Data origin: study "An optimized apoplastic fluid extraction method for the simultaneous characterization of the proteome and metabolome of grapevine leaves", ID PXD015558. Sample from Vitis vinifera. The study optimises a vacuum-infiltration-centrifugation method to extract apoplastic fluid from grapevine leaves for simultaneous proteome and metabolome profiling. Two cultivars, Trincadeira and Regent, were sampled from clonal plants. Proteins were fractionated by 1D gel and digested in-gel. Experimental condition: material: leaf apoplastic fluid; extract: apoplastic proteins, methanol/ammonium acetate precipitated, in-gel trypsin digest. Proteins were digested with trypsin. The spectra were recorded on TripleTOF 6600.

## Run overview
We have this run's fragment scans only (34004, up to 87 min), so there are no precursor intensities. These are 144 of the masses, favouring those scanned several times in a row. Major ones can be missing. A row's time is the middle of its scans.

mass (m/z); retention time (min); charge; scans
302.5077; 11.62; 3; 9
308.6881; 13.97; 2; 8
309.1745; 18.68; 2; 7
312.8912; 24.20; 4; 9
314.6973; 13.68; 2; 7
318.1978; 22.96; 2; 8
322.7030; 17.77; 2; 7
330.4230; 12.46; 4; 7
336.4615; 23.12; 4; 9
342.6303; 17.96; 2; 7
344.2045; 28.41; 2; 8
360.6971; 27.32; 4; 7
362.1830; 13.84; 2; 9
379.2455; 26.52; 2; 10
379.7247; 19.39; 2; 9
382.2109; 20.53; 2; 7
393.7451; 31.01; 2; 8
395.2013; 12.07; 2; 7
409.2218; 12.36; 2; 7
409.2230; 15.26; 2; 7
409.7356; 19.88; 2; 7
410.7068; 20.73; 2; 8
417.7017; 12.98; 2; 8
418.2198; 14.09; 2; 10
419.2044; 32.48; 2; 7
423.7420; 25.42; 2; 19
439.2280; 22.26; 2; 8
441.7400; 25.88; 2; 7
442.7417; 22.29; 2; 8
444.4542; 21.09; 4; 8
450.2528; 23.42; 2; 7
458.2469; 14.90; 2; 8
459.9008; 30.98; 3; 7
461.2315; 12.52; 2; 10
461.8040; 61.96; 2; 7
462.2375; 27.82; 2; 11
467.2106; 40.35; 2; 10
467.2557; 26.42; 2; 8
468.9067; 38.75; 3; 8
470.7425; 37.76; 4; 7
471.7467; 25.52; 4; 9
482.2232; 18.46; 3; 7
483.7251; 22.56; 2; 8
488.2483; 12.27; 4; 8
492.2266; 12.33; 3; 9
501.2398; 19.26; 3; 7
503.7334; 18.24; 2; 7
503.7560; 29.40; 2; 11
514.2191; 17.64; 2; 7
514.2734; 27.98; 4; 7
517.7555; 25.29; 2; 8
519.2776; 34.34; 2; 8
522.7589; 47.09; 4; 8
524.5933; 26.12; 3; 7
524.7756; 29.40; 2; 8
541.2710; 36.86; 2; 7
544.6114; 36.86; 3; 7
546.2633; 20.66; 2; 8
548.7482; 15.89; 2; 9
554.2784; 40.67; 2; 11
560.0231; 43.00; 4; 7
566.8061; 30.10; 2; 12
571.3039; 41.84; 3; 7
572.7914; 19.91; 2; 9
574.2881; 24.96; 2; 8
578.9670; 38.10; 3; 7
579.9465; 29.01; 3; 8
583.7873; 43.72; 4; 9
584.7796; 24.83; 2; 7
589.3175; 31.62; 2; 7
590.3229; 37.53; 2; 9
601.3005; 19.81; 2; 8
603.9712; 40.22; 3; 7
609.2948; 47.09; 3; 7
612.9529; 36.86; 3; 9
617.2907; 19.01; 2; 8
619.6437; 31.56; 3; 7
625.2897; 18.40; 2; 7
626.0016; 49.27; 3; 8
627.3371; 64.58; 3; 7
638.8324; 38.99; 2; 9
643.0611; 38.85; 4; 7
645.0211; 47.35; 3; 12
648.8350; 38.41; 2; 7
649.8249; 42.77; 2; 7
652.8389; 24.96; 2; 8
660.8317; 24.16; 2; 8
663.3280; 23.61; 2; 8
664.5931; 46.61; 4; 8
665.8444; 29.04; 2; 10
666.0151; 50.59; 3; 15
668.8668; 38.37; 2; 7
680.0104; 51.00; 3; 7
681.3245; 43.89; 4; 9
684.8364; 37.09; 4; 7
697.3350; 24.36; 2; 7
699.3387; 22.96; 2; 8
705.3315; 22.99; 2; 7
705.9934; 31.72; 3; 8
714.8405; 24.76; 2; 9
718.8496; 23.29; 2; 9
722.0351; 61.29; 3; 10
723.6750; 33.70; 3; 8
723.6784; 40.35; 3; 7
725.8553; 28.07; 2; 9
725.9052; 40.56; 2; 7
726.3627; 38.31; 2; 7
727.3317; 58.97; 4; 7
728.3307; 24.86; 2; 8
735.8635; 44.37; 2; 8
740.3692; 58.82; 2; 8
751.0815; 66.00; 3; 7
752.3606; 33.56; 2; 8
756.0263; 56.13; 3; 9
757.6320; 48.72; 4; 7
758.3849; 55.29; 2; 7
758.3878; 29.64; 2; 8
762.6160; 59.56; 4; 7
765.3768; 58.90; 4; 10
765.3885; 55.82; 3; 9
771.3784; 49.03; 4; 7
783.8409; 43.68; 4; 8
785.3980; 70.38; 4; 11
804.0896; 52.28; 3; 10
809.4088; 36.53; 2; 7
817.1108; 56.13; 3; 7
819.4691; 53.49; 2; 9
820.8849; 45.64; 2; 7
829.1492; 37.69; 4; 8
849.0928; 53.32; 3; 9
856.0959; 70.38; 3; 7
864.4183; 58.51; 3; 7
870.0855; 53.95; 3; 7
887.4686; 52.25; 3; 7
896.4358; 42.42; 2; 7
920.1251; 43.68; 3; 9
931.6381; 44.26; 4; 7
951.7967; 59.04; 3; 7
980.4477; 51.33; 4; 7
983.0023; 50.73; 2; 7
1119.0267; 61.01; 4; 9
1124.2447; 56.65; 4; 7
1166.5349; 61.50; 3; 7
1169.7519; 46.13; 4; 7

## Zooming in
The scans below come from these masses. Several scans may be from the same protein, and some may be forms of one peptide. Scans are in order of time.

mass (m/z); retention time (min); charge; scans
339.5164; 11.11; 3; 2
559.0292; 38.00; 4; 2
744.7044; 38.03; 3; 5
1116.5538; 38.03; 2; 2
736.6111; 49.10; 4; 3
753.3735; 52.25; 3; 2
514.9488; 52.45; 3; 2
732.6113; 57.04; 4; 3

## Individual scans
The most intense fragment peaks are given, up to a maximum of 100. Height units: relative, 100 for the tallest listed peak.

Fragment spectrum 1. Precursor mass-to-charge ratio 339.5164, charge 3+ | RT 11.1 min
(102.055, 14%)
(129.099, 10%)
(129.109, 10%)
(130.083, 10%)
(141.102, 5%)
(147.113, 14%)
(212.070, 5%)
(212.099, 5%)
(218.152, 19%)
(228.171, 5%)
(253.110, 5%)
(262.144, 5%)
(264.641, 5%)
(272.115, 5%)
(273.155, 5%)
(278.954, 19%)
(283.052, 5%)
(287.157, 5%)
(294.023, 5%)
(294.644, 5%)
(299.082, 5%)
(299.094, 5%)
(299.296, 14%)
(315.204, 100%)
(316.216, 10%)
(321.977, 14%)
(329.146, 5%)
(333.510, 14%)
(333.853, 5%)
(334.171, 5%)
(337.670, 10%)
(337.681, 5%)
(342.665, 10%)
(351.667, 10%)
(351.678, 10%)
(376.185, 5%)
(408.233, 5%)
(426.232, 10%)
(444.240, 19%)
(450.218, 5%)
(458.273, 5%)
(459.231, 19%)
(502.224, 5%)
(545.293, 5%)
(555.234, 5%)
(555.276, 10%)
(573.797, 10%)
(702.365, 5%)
Interpretation: VKDETEPAK, probability 99%
Annotated peaks: y3 = 315.20 | y2 = 218.15 | y4 = 444.24 | y8^2 = 459.23 | imm. E = 102.06 | y1 = 147.11 | parent-H2O^3 = 333.51 | y1-H2O = 129.10 | y1-NH3 = 130.08 | y6^2 = 337.67 | b6-H2O^2 = 342.67 | b6^2 = 351.67 | y4-H2O = 426.23 | b5-H2O = 555.28 | b2 = 228.17 | y5-NH3^2 = 264.64 | y5^2 = 273.16 | b5^2 = 287.16 | y8-H2O^2 = 450.22 | y5 = 545.29

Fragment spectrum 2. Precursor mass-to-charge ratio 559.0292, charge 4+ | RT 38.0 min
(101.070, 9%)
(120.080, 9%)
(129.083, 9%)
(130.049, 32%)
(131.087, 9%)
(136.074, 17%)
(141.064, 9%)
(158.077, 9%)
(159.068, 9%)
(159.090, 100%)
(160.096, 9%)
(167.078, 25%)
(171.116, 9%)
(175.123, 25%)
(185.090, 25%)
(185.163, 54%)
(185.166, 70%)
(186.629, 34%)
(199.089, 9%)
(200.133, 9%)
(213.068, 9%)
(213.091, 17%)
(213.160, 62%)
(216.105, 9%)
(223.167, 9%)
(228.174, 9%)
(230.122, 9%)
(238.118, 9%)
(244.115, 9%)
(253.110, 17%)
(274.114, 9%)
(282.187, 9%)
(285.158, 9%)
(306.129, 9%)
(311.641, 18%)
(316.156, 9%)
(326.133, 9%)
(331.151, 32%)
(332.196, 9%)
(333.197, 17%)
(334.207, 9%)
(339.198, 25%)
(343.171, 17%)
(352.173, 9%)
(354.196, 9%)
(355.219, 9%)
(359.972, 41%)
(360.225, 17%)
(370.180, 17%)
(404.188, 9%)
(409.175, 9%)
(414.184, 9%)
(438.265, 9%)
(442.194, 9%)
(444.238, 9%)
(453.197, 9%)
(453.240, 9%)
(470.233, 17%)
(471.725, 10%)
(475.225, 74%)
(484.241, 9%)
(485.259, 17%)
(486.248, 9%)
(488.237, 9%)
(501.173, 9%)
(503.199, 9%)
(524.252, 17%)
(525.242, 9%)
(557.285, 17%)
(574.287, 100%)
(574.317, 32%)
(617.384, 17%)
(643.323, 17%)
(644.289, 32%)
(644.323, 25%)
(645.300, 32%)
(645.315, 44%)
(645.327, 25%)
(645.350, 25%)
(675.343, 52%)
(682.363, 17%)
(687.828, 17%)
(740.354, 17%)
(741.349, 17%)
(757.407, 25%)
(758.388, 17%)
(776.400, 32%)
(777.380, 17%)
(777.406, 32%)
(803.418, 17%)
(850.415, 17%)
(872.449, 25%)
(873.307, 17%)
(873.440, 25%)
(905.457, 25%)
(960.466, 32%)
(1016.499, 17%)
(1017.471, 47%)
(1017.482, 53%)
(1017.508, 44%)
Interpretation: IVVSESGWPSAGGTQTTVDNAR as its M+1 isotope, probability 90%
Annotated peaks: imm. W = 159.09 | y5 = 574.29 | y4 = 475.23 | a2 = 185.17 | b2 = 213.16 | y6 = 675.34 | y7 = 776.40 | y7 M+1 = 777.41 | y1 = 175.12 | y3-NH3 = 343.17 | y5-NH3 = 557.29 | y14^2 = 687.83 | y7-H2O = 758.39 | imm. Q = 101.07 | imm. W M+1 = 160.10 | y4^2 = 238.12 | internal-VSE = 316.16

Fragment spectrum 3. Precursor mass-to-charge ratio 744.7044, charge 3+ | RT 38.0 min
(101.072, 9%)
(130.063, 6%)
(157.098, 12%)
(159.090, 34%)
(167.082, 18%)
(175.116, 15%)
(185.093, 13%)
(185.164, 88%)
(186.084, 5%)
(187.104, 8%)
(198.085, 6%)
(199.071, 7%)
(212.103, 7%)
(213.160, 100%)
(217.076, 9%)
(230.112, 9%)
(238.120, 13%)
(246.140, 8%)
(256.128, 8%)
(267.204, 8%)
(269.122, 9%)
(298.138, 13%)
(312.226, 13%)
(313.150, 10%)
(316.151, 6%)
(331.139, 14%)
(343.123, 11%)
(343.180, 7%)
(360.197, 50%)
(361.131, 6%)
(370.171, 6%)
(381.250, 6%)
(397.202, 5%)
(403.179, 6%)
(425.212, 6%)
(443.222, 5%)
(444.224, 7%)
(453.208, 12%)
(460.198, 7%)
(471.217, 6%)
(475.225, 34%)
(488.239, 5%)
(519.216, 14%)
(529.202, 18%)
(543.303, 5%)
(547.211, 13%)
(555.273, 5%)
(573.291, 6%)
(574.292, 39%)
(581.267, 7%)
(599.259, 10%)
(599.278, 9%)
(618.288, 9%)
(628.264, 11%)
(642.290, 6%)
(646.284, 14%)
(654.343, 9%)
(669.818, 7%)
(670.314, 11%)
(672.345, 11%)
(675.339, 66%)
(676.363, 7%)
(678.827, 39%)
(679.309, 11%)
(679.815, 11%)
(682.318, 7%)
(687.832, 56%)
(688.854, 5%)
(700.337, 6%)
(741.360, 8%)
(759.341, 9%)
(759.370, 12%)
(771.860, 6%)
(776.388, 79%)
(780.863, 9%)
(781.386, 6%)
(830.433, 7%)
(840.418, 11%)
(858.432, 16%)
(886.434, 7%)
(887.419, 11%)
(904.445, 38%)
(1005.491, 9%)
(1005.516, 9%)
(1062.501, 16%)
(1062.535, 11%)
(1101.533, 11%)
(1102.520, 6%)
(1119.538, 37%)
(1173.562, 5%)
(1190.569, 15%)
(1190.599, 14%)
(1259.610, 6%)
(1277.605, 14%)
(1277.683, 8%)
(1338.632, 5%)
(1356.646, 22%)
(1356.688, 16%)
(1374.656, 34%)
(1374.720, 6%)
Interpretation: IVVSESGWPSAGGTQTTVDNAR, probability 99%
Annotated peaks: b2 = 213.16 | a2 = 185.16 | y7 = 776.39 | y6 = 675.34 | y14^2 = 687.83 | y3 = 360.20 | y14-H2O^2 = 678.83 | y5 = 574.29 | y8 = 904.45 | y11 = 1119.54 | y4 = 475.23 | y14 = 1374.66 | imm. W = 159.09 | y14-H2O = 1356.65 | internal-PS-H2O = 167.08 | b8 = 858.43 | y10 = 1062.50 | y12 = 1190.57 | y1 = 175.12 | y13 = 1277.61 | internal-SGW = 331.14 | y4^2 = 238.12 | b3 = 312.23 | internal-PS = 185.09 | internal-VSE-H2O = 298.14 | internal-PS-CO = 157.10 | y7-NH3 = 759.37 | y11-H2O = 1101.53 | y8-NH3 = 887.42 | b8-H2O = 840.42 | b7 = 672.35 | y14-NH3^2 M+1 = 679.82 | y14-NH3^2 = 679.31 | internal-PSAG = 313.15 | imm. Q = 101.07 | internal-TQ = 230.11 | b7-H2O = 654.34 | y9 = 1005.49 | y15^2 = 780.86 | internal-VS = 187.10 | internal-PSA = 256.13 | a8 = 830.43 | internal-TQ-H2O = 212.10 | y8-H2O = 886.43 | internal-PSAGGT = 471.22 | internal-VSES = 403.18 | internal-SESG = 361.13 | y15-H2O^2 = 771.86 | internal-PSAGG = 370.17 | y11-NH3 = 1102.52 | b4-H2O = 381.25 | internal-VSE = 316.15 | internal-NA = 186.08

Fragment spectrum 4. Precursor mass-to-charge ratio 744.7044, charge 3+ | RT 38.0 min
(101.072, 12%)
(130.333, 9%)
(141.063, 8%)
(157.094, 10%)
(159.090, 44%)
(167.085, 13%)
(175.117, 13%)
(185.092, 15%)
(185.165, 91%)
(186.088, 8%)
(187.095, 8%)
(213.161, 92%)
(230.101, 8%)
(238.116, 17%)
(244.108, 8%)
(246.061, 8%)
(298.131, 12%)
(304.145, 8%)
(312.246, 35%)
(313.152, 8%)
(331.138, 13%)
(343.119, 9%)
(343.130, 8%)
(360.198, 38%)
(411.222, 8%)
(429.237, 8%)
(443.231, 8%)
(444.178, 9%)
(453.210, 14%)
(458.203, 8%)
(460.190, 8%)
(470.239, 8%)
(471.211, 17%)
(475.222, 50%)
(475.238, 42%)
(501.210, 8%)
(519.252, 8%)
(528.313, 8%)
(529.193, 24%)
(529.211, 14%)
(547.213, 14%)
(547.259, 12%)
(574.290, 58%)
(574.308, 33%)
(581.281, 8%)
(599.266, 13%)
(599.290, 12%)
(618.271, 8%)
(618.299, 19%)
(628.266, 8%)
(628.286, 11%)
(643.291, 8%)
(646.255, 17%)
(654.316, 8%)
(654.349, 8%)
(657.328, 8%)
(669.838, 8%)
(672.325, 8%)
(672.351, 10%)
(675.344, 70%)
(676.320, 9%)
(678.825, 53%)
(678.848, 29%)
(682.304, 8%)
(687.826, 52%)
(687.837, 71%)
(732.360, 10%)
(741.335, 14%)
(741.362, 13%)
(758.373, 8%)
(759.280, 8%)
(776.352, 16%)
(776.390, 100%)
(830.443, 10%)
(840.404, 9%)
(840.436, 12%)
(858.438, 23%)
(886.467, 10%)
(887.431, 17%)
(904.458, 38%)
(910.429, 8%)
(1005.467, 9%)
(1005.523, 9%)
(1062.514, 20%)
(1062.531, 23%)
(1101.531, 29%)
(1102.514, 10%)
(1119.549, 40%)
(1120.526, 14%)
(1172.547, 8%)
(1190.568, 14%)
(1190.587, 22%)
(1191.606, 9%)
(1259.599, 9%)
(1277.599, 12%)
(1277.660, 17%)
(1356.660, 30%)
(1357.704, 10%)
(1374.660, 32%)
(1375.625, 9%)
Same precursor as scan 3 and at about the same time. Shared peaks include that scan's y7, y8, y10, y11, y12, y13, y14 and y14^2.
Interpretation: IVVSESGWPSAGGTQTTVDNAR, probability 99%
Annotated peaks: y7 = 776.39 | b2 = 213.16 | a2 = 185.17 | y14^2 = 687.84 | y6 = 675.34 | y5 = 574.29 | y14-H2O^2 = 678.83 | y4 = 475.22 | imm. W = 159.09 | y11 = 1119.55 | y8 = 904.46 | y3 = 360.20 | y14 = 1374.66 | y14-H2O = 1356.66 | y11-H2O = 1101.53 | b8 = 858.44 | y10 = 1062.51 | y4^2 = 238.12 | y8-NH3 = 887.43 | internal-PS = 185.09 | y12 = 1190.57 | internal-PS-H2O = 167.09 | internal-SGW = 331.14 | y1 = 175.12 | y13 = 1277.60 | imm. Q = 101.07 | b8-H2O = 840.44 | y11-NH3 = 1102.51 | b7 = 672.35 | internal-PS-CO = 157.09 | a8 = 830.44 | y8-H2O = 886.47 | y13-H2O = 1259.60 | y9 = 1005.52 | y7-H2O = 758.37 | y12-H2O = 1172.55 | internal-NA = 186.09 | internal-GW = 244.11 | internal-PSAG = 313.15 | y4-NH3 = 458.20 | b5 = 528.31 | b7-H2O = 654.35 | y6-H2O = 657.33

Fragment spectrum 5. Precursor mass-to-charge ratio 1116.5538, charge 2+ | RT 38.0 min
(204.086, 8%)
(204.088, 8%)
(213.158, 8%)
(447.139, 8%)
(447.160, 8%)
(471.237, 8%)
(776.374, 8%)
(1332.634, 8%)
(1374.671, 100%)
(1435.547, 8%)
Same neutral mass as scan 3, in a different charge state and at about the same time. Shared peaks include that scan's b2, y7 and y14.
Interpretation: IVVSESGWPSAGGTQTTVDNAR, probability 60%
Annotated peaks: y14 = 1374.67 | b2 = 213.16 | y7 = 776.37

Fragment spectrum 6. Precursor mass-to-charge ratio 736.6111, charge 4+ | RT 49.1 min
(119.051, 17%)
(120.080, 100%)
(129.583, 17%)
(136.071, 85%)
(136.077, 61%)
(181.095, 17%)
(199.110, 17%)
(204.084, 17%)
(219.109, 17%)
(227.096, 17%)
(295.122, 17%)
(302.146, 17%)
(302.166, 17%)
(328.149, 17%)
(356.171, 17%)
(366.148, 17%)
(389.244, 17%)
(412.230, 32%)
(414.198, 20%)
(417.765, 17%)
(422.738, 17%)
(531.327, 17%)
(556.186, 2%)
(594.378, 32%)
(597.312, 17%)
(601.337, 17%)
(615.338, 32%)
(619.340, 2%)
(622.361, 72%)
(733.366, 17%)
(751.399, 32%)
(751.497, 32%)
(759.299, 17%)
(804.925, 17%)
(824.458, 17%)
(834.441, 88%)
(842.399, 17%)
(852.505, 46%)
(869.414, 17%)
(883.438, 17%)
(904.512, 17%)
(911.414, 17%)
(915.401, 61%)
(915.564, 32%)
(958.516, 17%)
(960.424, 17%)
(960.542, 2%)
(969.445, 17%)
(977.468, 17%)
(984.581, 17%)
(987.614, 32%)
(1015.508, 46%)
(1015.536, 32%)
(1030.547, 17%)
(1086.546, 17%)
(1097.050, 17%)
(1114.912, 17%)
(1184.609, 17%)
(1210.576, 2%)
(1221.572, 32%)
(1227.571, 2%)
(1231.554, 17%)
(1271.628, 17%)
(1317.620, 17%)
Interpretation: RPTGPIETYVFAM(ox)FDEDNKTPELEK, probability 90%
Annotated peaks: imm. F = 120.08 | b8-H2O = 834.44 | b6 = 622.36 | imm. Y = 136.08 | y15^2 = 915.40 | b9 = 1015.51 | b4 = 412.23 | a6 = 594.38 | y5 = 615.34 | b7 = 751.40 | internal-PT-H2O = 181.10 | internal-PT = 199.11 | internal-FA = 219.11 | internal-TPE = 328.15 | internal-FAM(ox) = 366.15 | y3 = 389.24 | y7^2 = 422.74 | y5-H2O = 597.31 | b14-H2O^2 = 804.93 | y8 = 958.52 | y18^2 = 1097.05 | y10-H2O = 1184.61 | y11 = 1317.62

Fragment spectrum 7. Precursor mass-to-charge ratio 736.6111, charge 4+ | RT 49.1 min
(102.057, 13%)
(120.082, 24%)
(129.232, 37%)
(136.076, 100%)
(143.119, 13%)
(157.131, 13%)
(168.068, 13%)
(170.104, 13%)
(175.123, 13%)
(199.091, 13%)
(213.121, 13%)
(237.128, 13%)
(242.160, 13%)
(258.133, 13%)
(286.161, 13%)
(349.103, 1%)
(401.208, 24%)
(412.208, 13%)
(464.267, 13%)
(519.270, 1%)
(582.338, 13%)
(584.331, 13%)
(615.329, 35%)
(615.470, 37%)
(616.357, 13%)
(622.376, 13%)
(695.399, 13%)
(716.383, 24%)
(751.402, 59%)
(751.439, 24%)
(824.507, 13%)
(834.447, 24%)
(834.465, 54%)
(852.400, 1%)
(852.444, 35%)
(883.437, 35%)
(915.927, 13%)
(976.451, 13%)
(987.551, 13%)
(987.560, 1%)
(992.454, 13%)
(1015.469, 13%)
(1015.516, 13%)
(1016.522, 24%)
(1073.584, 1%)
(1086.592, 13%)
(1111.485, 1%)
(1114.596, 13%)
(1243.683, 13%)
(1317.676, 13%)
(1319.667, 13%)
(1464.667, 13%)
Same precursor as scan 6 and at about the same time. The peaks in common include scan 6's b6, b7, b9 and y5.
Interpretation: RPTGPIETYVFAM(ox)FDEDNKTPELEK, probability 90%
Annotated peaks: imm. Y = 136.08 | b7 = 751.40 | y5 = 615.33 | b8 = 852.44 | imm. F = 120.08 | y6 = 716.38 | b8-H2O = 834.45 | imm. E = 102.06 | b2-NH3 = 237.13 | b6 = 622.38 | b9 = 1015.52 | a10 = 1086.59 | b10 = 1114.60 | b11-H2O = 1243.68 | y12 = 1464.67 | b22^3 = 852.40 | y9 = 1073.58

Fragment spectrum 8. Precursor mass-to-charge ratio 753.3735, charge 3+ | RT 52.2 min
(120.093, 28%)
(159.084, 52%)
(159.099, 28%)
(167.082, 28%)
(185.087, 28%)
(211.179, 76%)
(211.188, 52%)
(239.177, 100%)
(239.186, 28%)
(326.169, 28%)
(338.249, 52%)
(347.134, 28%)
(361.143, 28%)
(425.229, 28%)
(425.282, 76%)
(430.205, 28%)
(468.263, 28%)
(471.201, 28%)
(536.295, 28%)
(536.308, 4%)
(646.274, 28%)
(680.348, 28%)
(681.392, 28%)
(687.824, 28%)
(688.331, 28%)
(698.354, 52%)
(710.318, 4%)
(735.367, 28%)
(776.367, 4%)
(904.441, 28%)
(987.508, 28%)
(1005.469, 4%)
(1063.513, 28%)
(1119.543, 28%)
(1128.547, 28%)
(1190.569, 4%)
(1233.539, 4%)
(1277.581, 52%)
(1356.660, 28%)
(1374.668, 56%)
Relative to scan 3, the neutral mass is about 26.01 Da heavier. Recurring here: that scan's y8, y9, y11, y12, y13, y14 and y14^2. Moved by the same mass: scan 3's b7 to 698.35.
Interpretation: (+26)-IVVSESGWPSAGGTQTTVDNAR, probability 90%
Annotated peaks: b2 = 239.18 | a2 = 211.18 | b4 = 425.28 | y14 = 1374.67 | b3 = 338.25 | b7 = 698.35 | y13 = 1277.58 | internal-PS-H2O = 167.08 | internal-PS = 185.09 | b7-H2O = 680.35 | y14^2 = 687.82 | y14^2 M+1 = 688.33 | y8 = 904.44 | y9-H2O = 987.51 | y11 = 1119.54 | y14-H2O = 1356.66 | b5-H2O = 536.31 | y7 = 776.37 | y9 = 1005.47 | y12 = 1190.57

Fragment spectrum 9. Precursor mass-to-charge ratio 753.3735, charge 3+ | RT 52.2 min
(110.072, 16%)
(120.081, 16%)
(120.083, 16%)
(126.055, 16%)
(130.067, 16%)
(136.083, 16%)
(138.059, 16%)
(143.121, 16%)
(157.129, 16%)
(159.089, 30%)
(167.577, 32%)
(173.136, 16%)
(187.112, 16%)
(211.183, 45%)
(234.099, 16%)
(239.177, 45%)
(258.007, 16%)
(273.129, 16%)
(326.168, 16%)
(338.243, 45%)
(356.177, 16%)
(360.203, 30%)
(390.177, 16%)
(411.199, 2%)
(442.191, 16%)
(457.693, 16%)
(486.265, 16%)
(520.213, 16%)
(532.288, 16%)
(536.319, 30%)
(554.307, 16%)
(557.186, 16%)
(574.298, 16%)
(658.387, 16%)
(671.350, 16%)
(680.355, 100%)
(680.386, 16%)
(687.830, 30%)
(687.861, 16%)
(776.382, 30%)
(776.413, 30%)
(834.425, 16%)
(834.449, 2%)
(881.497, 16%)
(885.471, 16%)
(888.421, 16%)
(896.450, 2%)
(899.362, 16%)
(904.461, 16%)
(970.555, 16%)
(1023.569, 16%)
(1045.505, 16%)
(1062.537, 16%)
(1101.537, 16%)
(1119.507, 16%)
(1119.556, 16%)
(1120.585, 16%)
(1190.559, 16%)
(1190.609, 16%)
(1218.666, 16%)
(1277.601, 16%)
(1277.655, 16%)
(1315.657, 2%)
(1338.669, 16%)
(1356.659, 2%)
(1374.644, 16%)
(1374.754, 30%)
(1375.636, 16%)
Same precursor as scan 8 and at about the same time. Shared peaks include scan 8's b3, y7, y8, y11, y12, y13, y14 and y14^2.
Interpretation: (+26)-IVVSESGWPSAGGTQTTVDNAR, probability 90%
Annotated peaks: b7-H2O = 680.36 | a2 = 211.18 | b2 = 239.18 | b3 = 338.24 | imm. W = 159.09 | y3 = 360.20 | b5-H2O = 536.32 | y14^2 = 687.83 | y7 = 776.38 | b5 = 554.31 | y5 = 574.30 | y8 = 904.46 | y10-NH3 = 1045.51 | y10 = 1062.54 | y11-H2O = 1101.54 | y11 = 1119.56 | y12 = 1190.56 | y13 = 1277.60 | y14 = 1374.64 | y14 M+1 = 1375.64 | y14-H2O = 1356.66

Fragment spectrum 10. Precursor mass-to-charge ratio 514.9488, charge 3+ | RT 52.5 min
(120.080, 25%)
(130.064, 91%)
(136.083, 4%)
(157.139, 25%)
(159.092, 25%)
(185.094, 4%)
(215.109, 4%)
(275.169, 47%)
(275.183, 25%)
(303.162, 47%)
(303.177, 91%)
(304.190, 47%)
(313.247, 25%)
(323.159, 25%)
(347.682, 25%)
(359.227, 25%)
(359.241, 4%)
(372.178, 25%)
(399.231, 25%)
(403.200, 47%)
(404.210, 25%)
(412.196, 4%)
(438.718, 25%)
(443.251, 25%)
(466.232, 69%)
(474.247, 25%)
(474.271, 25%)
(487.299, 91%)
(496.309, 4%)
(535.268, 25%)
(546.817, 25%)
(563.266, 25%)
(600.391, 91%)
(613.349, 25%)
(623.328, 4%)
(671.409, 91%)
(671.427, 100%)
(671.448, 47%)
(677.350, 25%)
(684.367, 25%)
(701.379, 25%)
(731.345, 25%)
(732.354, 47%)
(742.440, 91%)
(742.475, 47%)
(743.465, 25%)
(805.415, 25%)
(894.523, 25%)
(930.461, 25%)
Interpretation: unidentified

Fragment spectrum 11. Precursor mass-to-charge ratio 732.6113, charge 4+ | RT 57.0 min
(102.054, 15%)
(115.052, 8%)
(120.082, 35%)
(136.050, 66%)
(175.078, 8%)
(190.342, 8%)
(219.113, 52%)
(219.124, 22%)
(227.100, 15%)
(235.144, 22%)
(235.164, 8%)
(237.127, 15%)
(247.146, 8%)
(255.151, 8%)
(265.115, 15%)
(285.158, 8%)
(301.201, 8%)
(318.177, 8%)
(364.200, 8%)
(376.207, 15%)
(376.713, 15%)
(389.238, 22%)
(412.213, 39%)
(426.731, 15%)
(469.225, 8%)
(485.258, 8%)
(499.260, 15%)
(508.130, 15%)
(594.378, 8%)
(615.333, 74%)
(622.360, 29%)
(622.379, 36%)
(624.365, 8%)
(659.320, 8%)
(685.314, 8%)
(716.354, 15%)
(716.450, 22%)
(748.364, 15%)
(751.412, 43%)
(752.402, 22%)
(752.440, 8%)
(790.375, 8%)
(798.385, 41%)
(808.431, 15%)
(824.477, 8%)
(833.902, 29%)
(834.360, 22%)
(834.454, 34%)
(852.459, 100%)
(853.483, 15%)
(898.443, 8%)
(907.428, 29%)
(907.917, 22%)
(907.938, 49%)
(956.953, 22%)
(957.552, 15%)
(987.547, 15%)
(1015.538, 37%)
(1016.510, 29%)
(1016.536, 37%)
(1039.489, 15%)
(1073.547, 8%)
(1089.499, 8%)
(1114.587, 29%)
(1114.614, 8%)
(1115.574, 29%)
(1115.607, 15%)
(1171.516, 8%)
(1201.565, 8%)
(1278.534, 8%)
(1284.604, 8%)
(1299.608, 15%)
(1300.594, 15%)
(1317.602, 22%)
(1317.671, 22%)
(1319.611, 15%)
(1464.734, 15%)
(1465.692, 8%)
Against scan 6, the neutral mass is about 16.00 Da lighter. Shared peaks include that scan's b6, b7, y3, y5 and y11.
Interpretation: RPTGPIETYVFAMFDEDNKTPELEK, probability 99%
Annotated peaks: b8 = 852.46 | y5 = 615.33 | internal-FA = 219.11 | y15^2 M+1 = 907.94 | b7 = 751.41 | y13^2 = 798.39 | b9 = 1015.54 | b9 M+1 = 1016.54 | imm. F = 120.08 | b8-H2O = 834.45 | b6 = 622.36 | y14^2 = 833.90 | y15^2 = 907.43 | b10 = 1114.59 | b10 M+1 = 1115.57 | y3 = 389.24 | b7 M+1 = 752.40 | y15^2 M+1 = 907.92 | y16^2 = 956.95 | y11 = 1317.60 | imm. E = 102.05 | internal-PE = 227.10 | b2-NH3 = 237.13 | internal-TY = 265.12 | b7^2 = 376.21 | b8^2 = 426.73 | b9-H2O^2 = 499.26 | y6 = 716.35 | b10 M+1 = 1115.61 | y11-H2O = 1299.61 | y11-NH3 = 1300.59 | y12 = 1464.73 | internal-VF = 247.15 | b5^2 = 255.15 | internal-VFA = 318.18 | internal-PELE = 469.23 | a6 = 594.38 | y11^2 = 659.32 | y15-H2O^2 = 898.44 | y9 = 1073.55 | y20-NH3^2 = 1201.57

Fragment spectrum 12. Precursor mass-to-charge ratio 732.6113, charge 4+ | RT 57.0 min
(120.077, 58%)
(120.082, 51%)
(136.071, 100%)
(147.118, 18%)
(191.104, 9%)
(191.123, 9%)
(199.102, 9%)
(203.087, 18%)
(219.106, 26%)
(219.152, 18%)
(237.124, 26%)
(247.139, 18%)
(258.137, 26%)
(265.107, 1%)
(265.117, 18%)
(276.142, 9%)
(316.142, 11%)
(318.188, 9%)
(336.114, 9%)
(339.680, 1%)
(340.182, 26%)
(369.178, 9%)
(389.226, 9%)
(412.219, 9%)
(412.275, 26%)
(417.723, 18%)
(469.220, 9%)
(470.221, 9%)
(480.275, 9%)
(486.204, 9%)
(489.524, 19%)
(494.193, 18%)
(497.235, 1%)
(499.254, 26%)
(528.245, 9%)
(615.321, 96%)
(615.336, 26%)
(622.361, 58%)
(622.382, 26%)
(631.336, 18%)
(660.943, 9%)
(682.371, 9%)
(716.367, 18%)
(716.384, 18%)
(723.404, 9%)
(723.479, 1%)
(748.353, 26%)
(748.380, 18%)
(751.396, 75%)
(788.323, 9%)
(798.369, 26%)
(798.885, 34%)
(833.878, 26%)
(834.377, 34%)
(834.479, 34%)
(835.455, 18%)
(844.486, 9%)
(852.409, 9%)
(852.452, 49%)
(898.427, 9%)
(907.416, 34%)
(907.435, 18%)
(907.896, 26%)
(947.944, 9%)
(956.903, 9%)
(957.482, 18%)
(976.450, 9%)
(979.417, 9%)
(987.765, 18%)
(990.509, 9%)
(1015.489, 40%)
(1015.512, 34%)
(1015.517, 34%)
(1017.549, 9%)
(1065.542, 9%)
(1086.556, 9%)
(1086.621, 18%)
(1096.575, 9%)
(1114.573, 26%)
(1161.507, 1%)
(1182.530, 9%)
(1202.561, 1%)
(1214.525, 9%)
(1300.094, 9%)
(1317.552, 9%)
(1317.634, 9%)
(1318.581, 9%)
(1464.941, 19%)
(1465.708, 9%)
Same precursor as scan 11 and at about the same time. The peaks in common include scan 11's b6, b7, b8, b9, b10, y5, y13^2 and y15^2.
Interpretation: RPTGPIETYVFAMFDEDNKTPELEK, probability 99%
Annotated peaks: b7 = 751.40 | b6 = 622.36 | imm. F = 120.08 | b8 = 852.45 | y14^2 M+1 = 834.38 | b8-H2O = 834.48 | y15^2 = 907.42 | b9 = 1015.52 | y2-H2O = 258.14 | internal-PIE = 340.18 | b9-H2O^2 = 499.25 | y5 = 615.34 | y13^2 = 798.37 | y14^2 = 833.88 | b10 = 1114.57 | y1 = 147.12 | b8-H2O^2 = 417.72 | b11^2 = 631.34 | y6 = 716.38 | b8-NH3 = 835.46 | y3 = 389.23 | b4 = 412.22 | a7 = 723.40 | y7 = 844.49 | y15-H2O^2 = 898.43 | y16-H2O^2 = 947.94 | b17-H2O^2 = 976.45 | b10-H2O = 1096.58 | y11 = 1317.63 | y10 = 1202.56

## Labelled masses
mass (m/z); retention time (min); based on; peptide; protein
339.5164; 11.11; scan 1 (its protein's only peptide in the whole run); VKDETEPAK; Stress-response A/B barrel domain-containing protein UP3 (A0A438E8V5) (rests on one peptide)
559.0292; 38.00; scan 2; IVVSESGWPSAGGTQTTVDNAR as its M+1 isotope; glucan endo-1,3-beta-D-glucosidase (A0A438I656)
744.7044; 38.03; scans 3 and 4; IVVSESGWPSAGGTQTTVDNAR; glucan endo-1,3-beta-D-glucosidase (A0A438I656)
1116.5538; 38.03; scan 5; IVVSESGWPSAGGTQTTVDNAR (uncertain); glucan endo-1,3-beta-D-glucosidase (A0A438I656), if the peptide is right
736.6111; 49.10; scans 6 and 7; RPTGPIETYVFAM(ox)FDEDNKTPELEK; glucan endo-1,3-beta-D-glucosidase (A0A438I656)
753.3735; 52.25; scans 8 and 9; (+26)-IVVSESGWPSAGGTQTTVDNAR; glucan endo-1,3-beta-D-glucosidase (A0A438I656)
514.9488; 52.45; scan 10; not assigned; -
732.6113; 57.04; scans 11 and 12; RPTGPIETYVFAMFDEDNKTPELEK; glucan endo-1,3-beta-D-glucosidase (A0A438I656)

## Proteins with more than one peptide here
- Scans 2, 3, 4, 6, 7, 8, 9, 11 and 12: 2 peptides of glucan endo-1,3-beta-D-glucosidase (E13A_1, A0A438I656). These scans cover residues 260-281 and 298-322 of its 340 residues. Scan 5 may belong here too.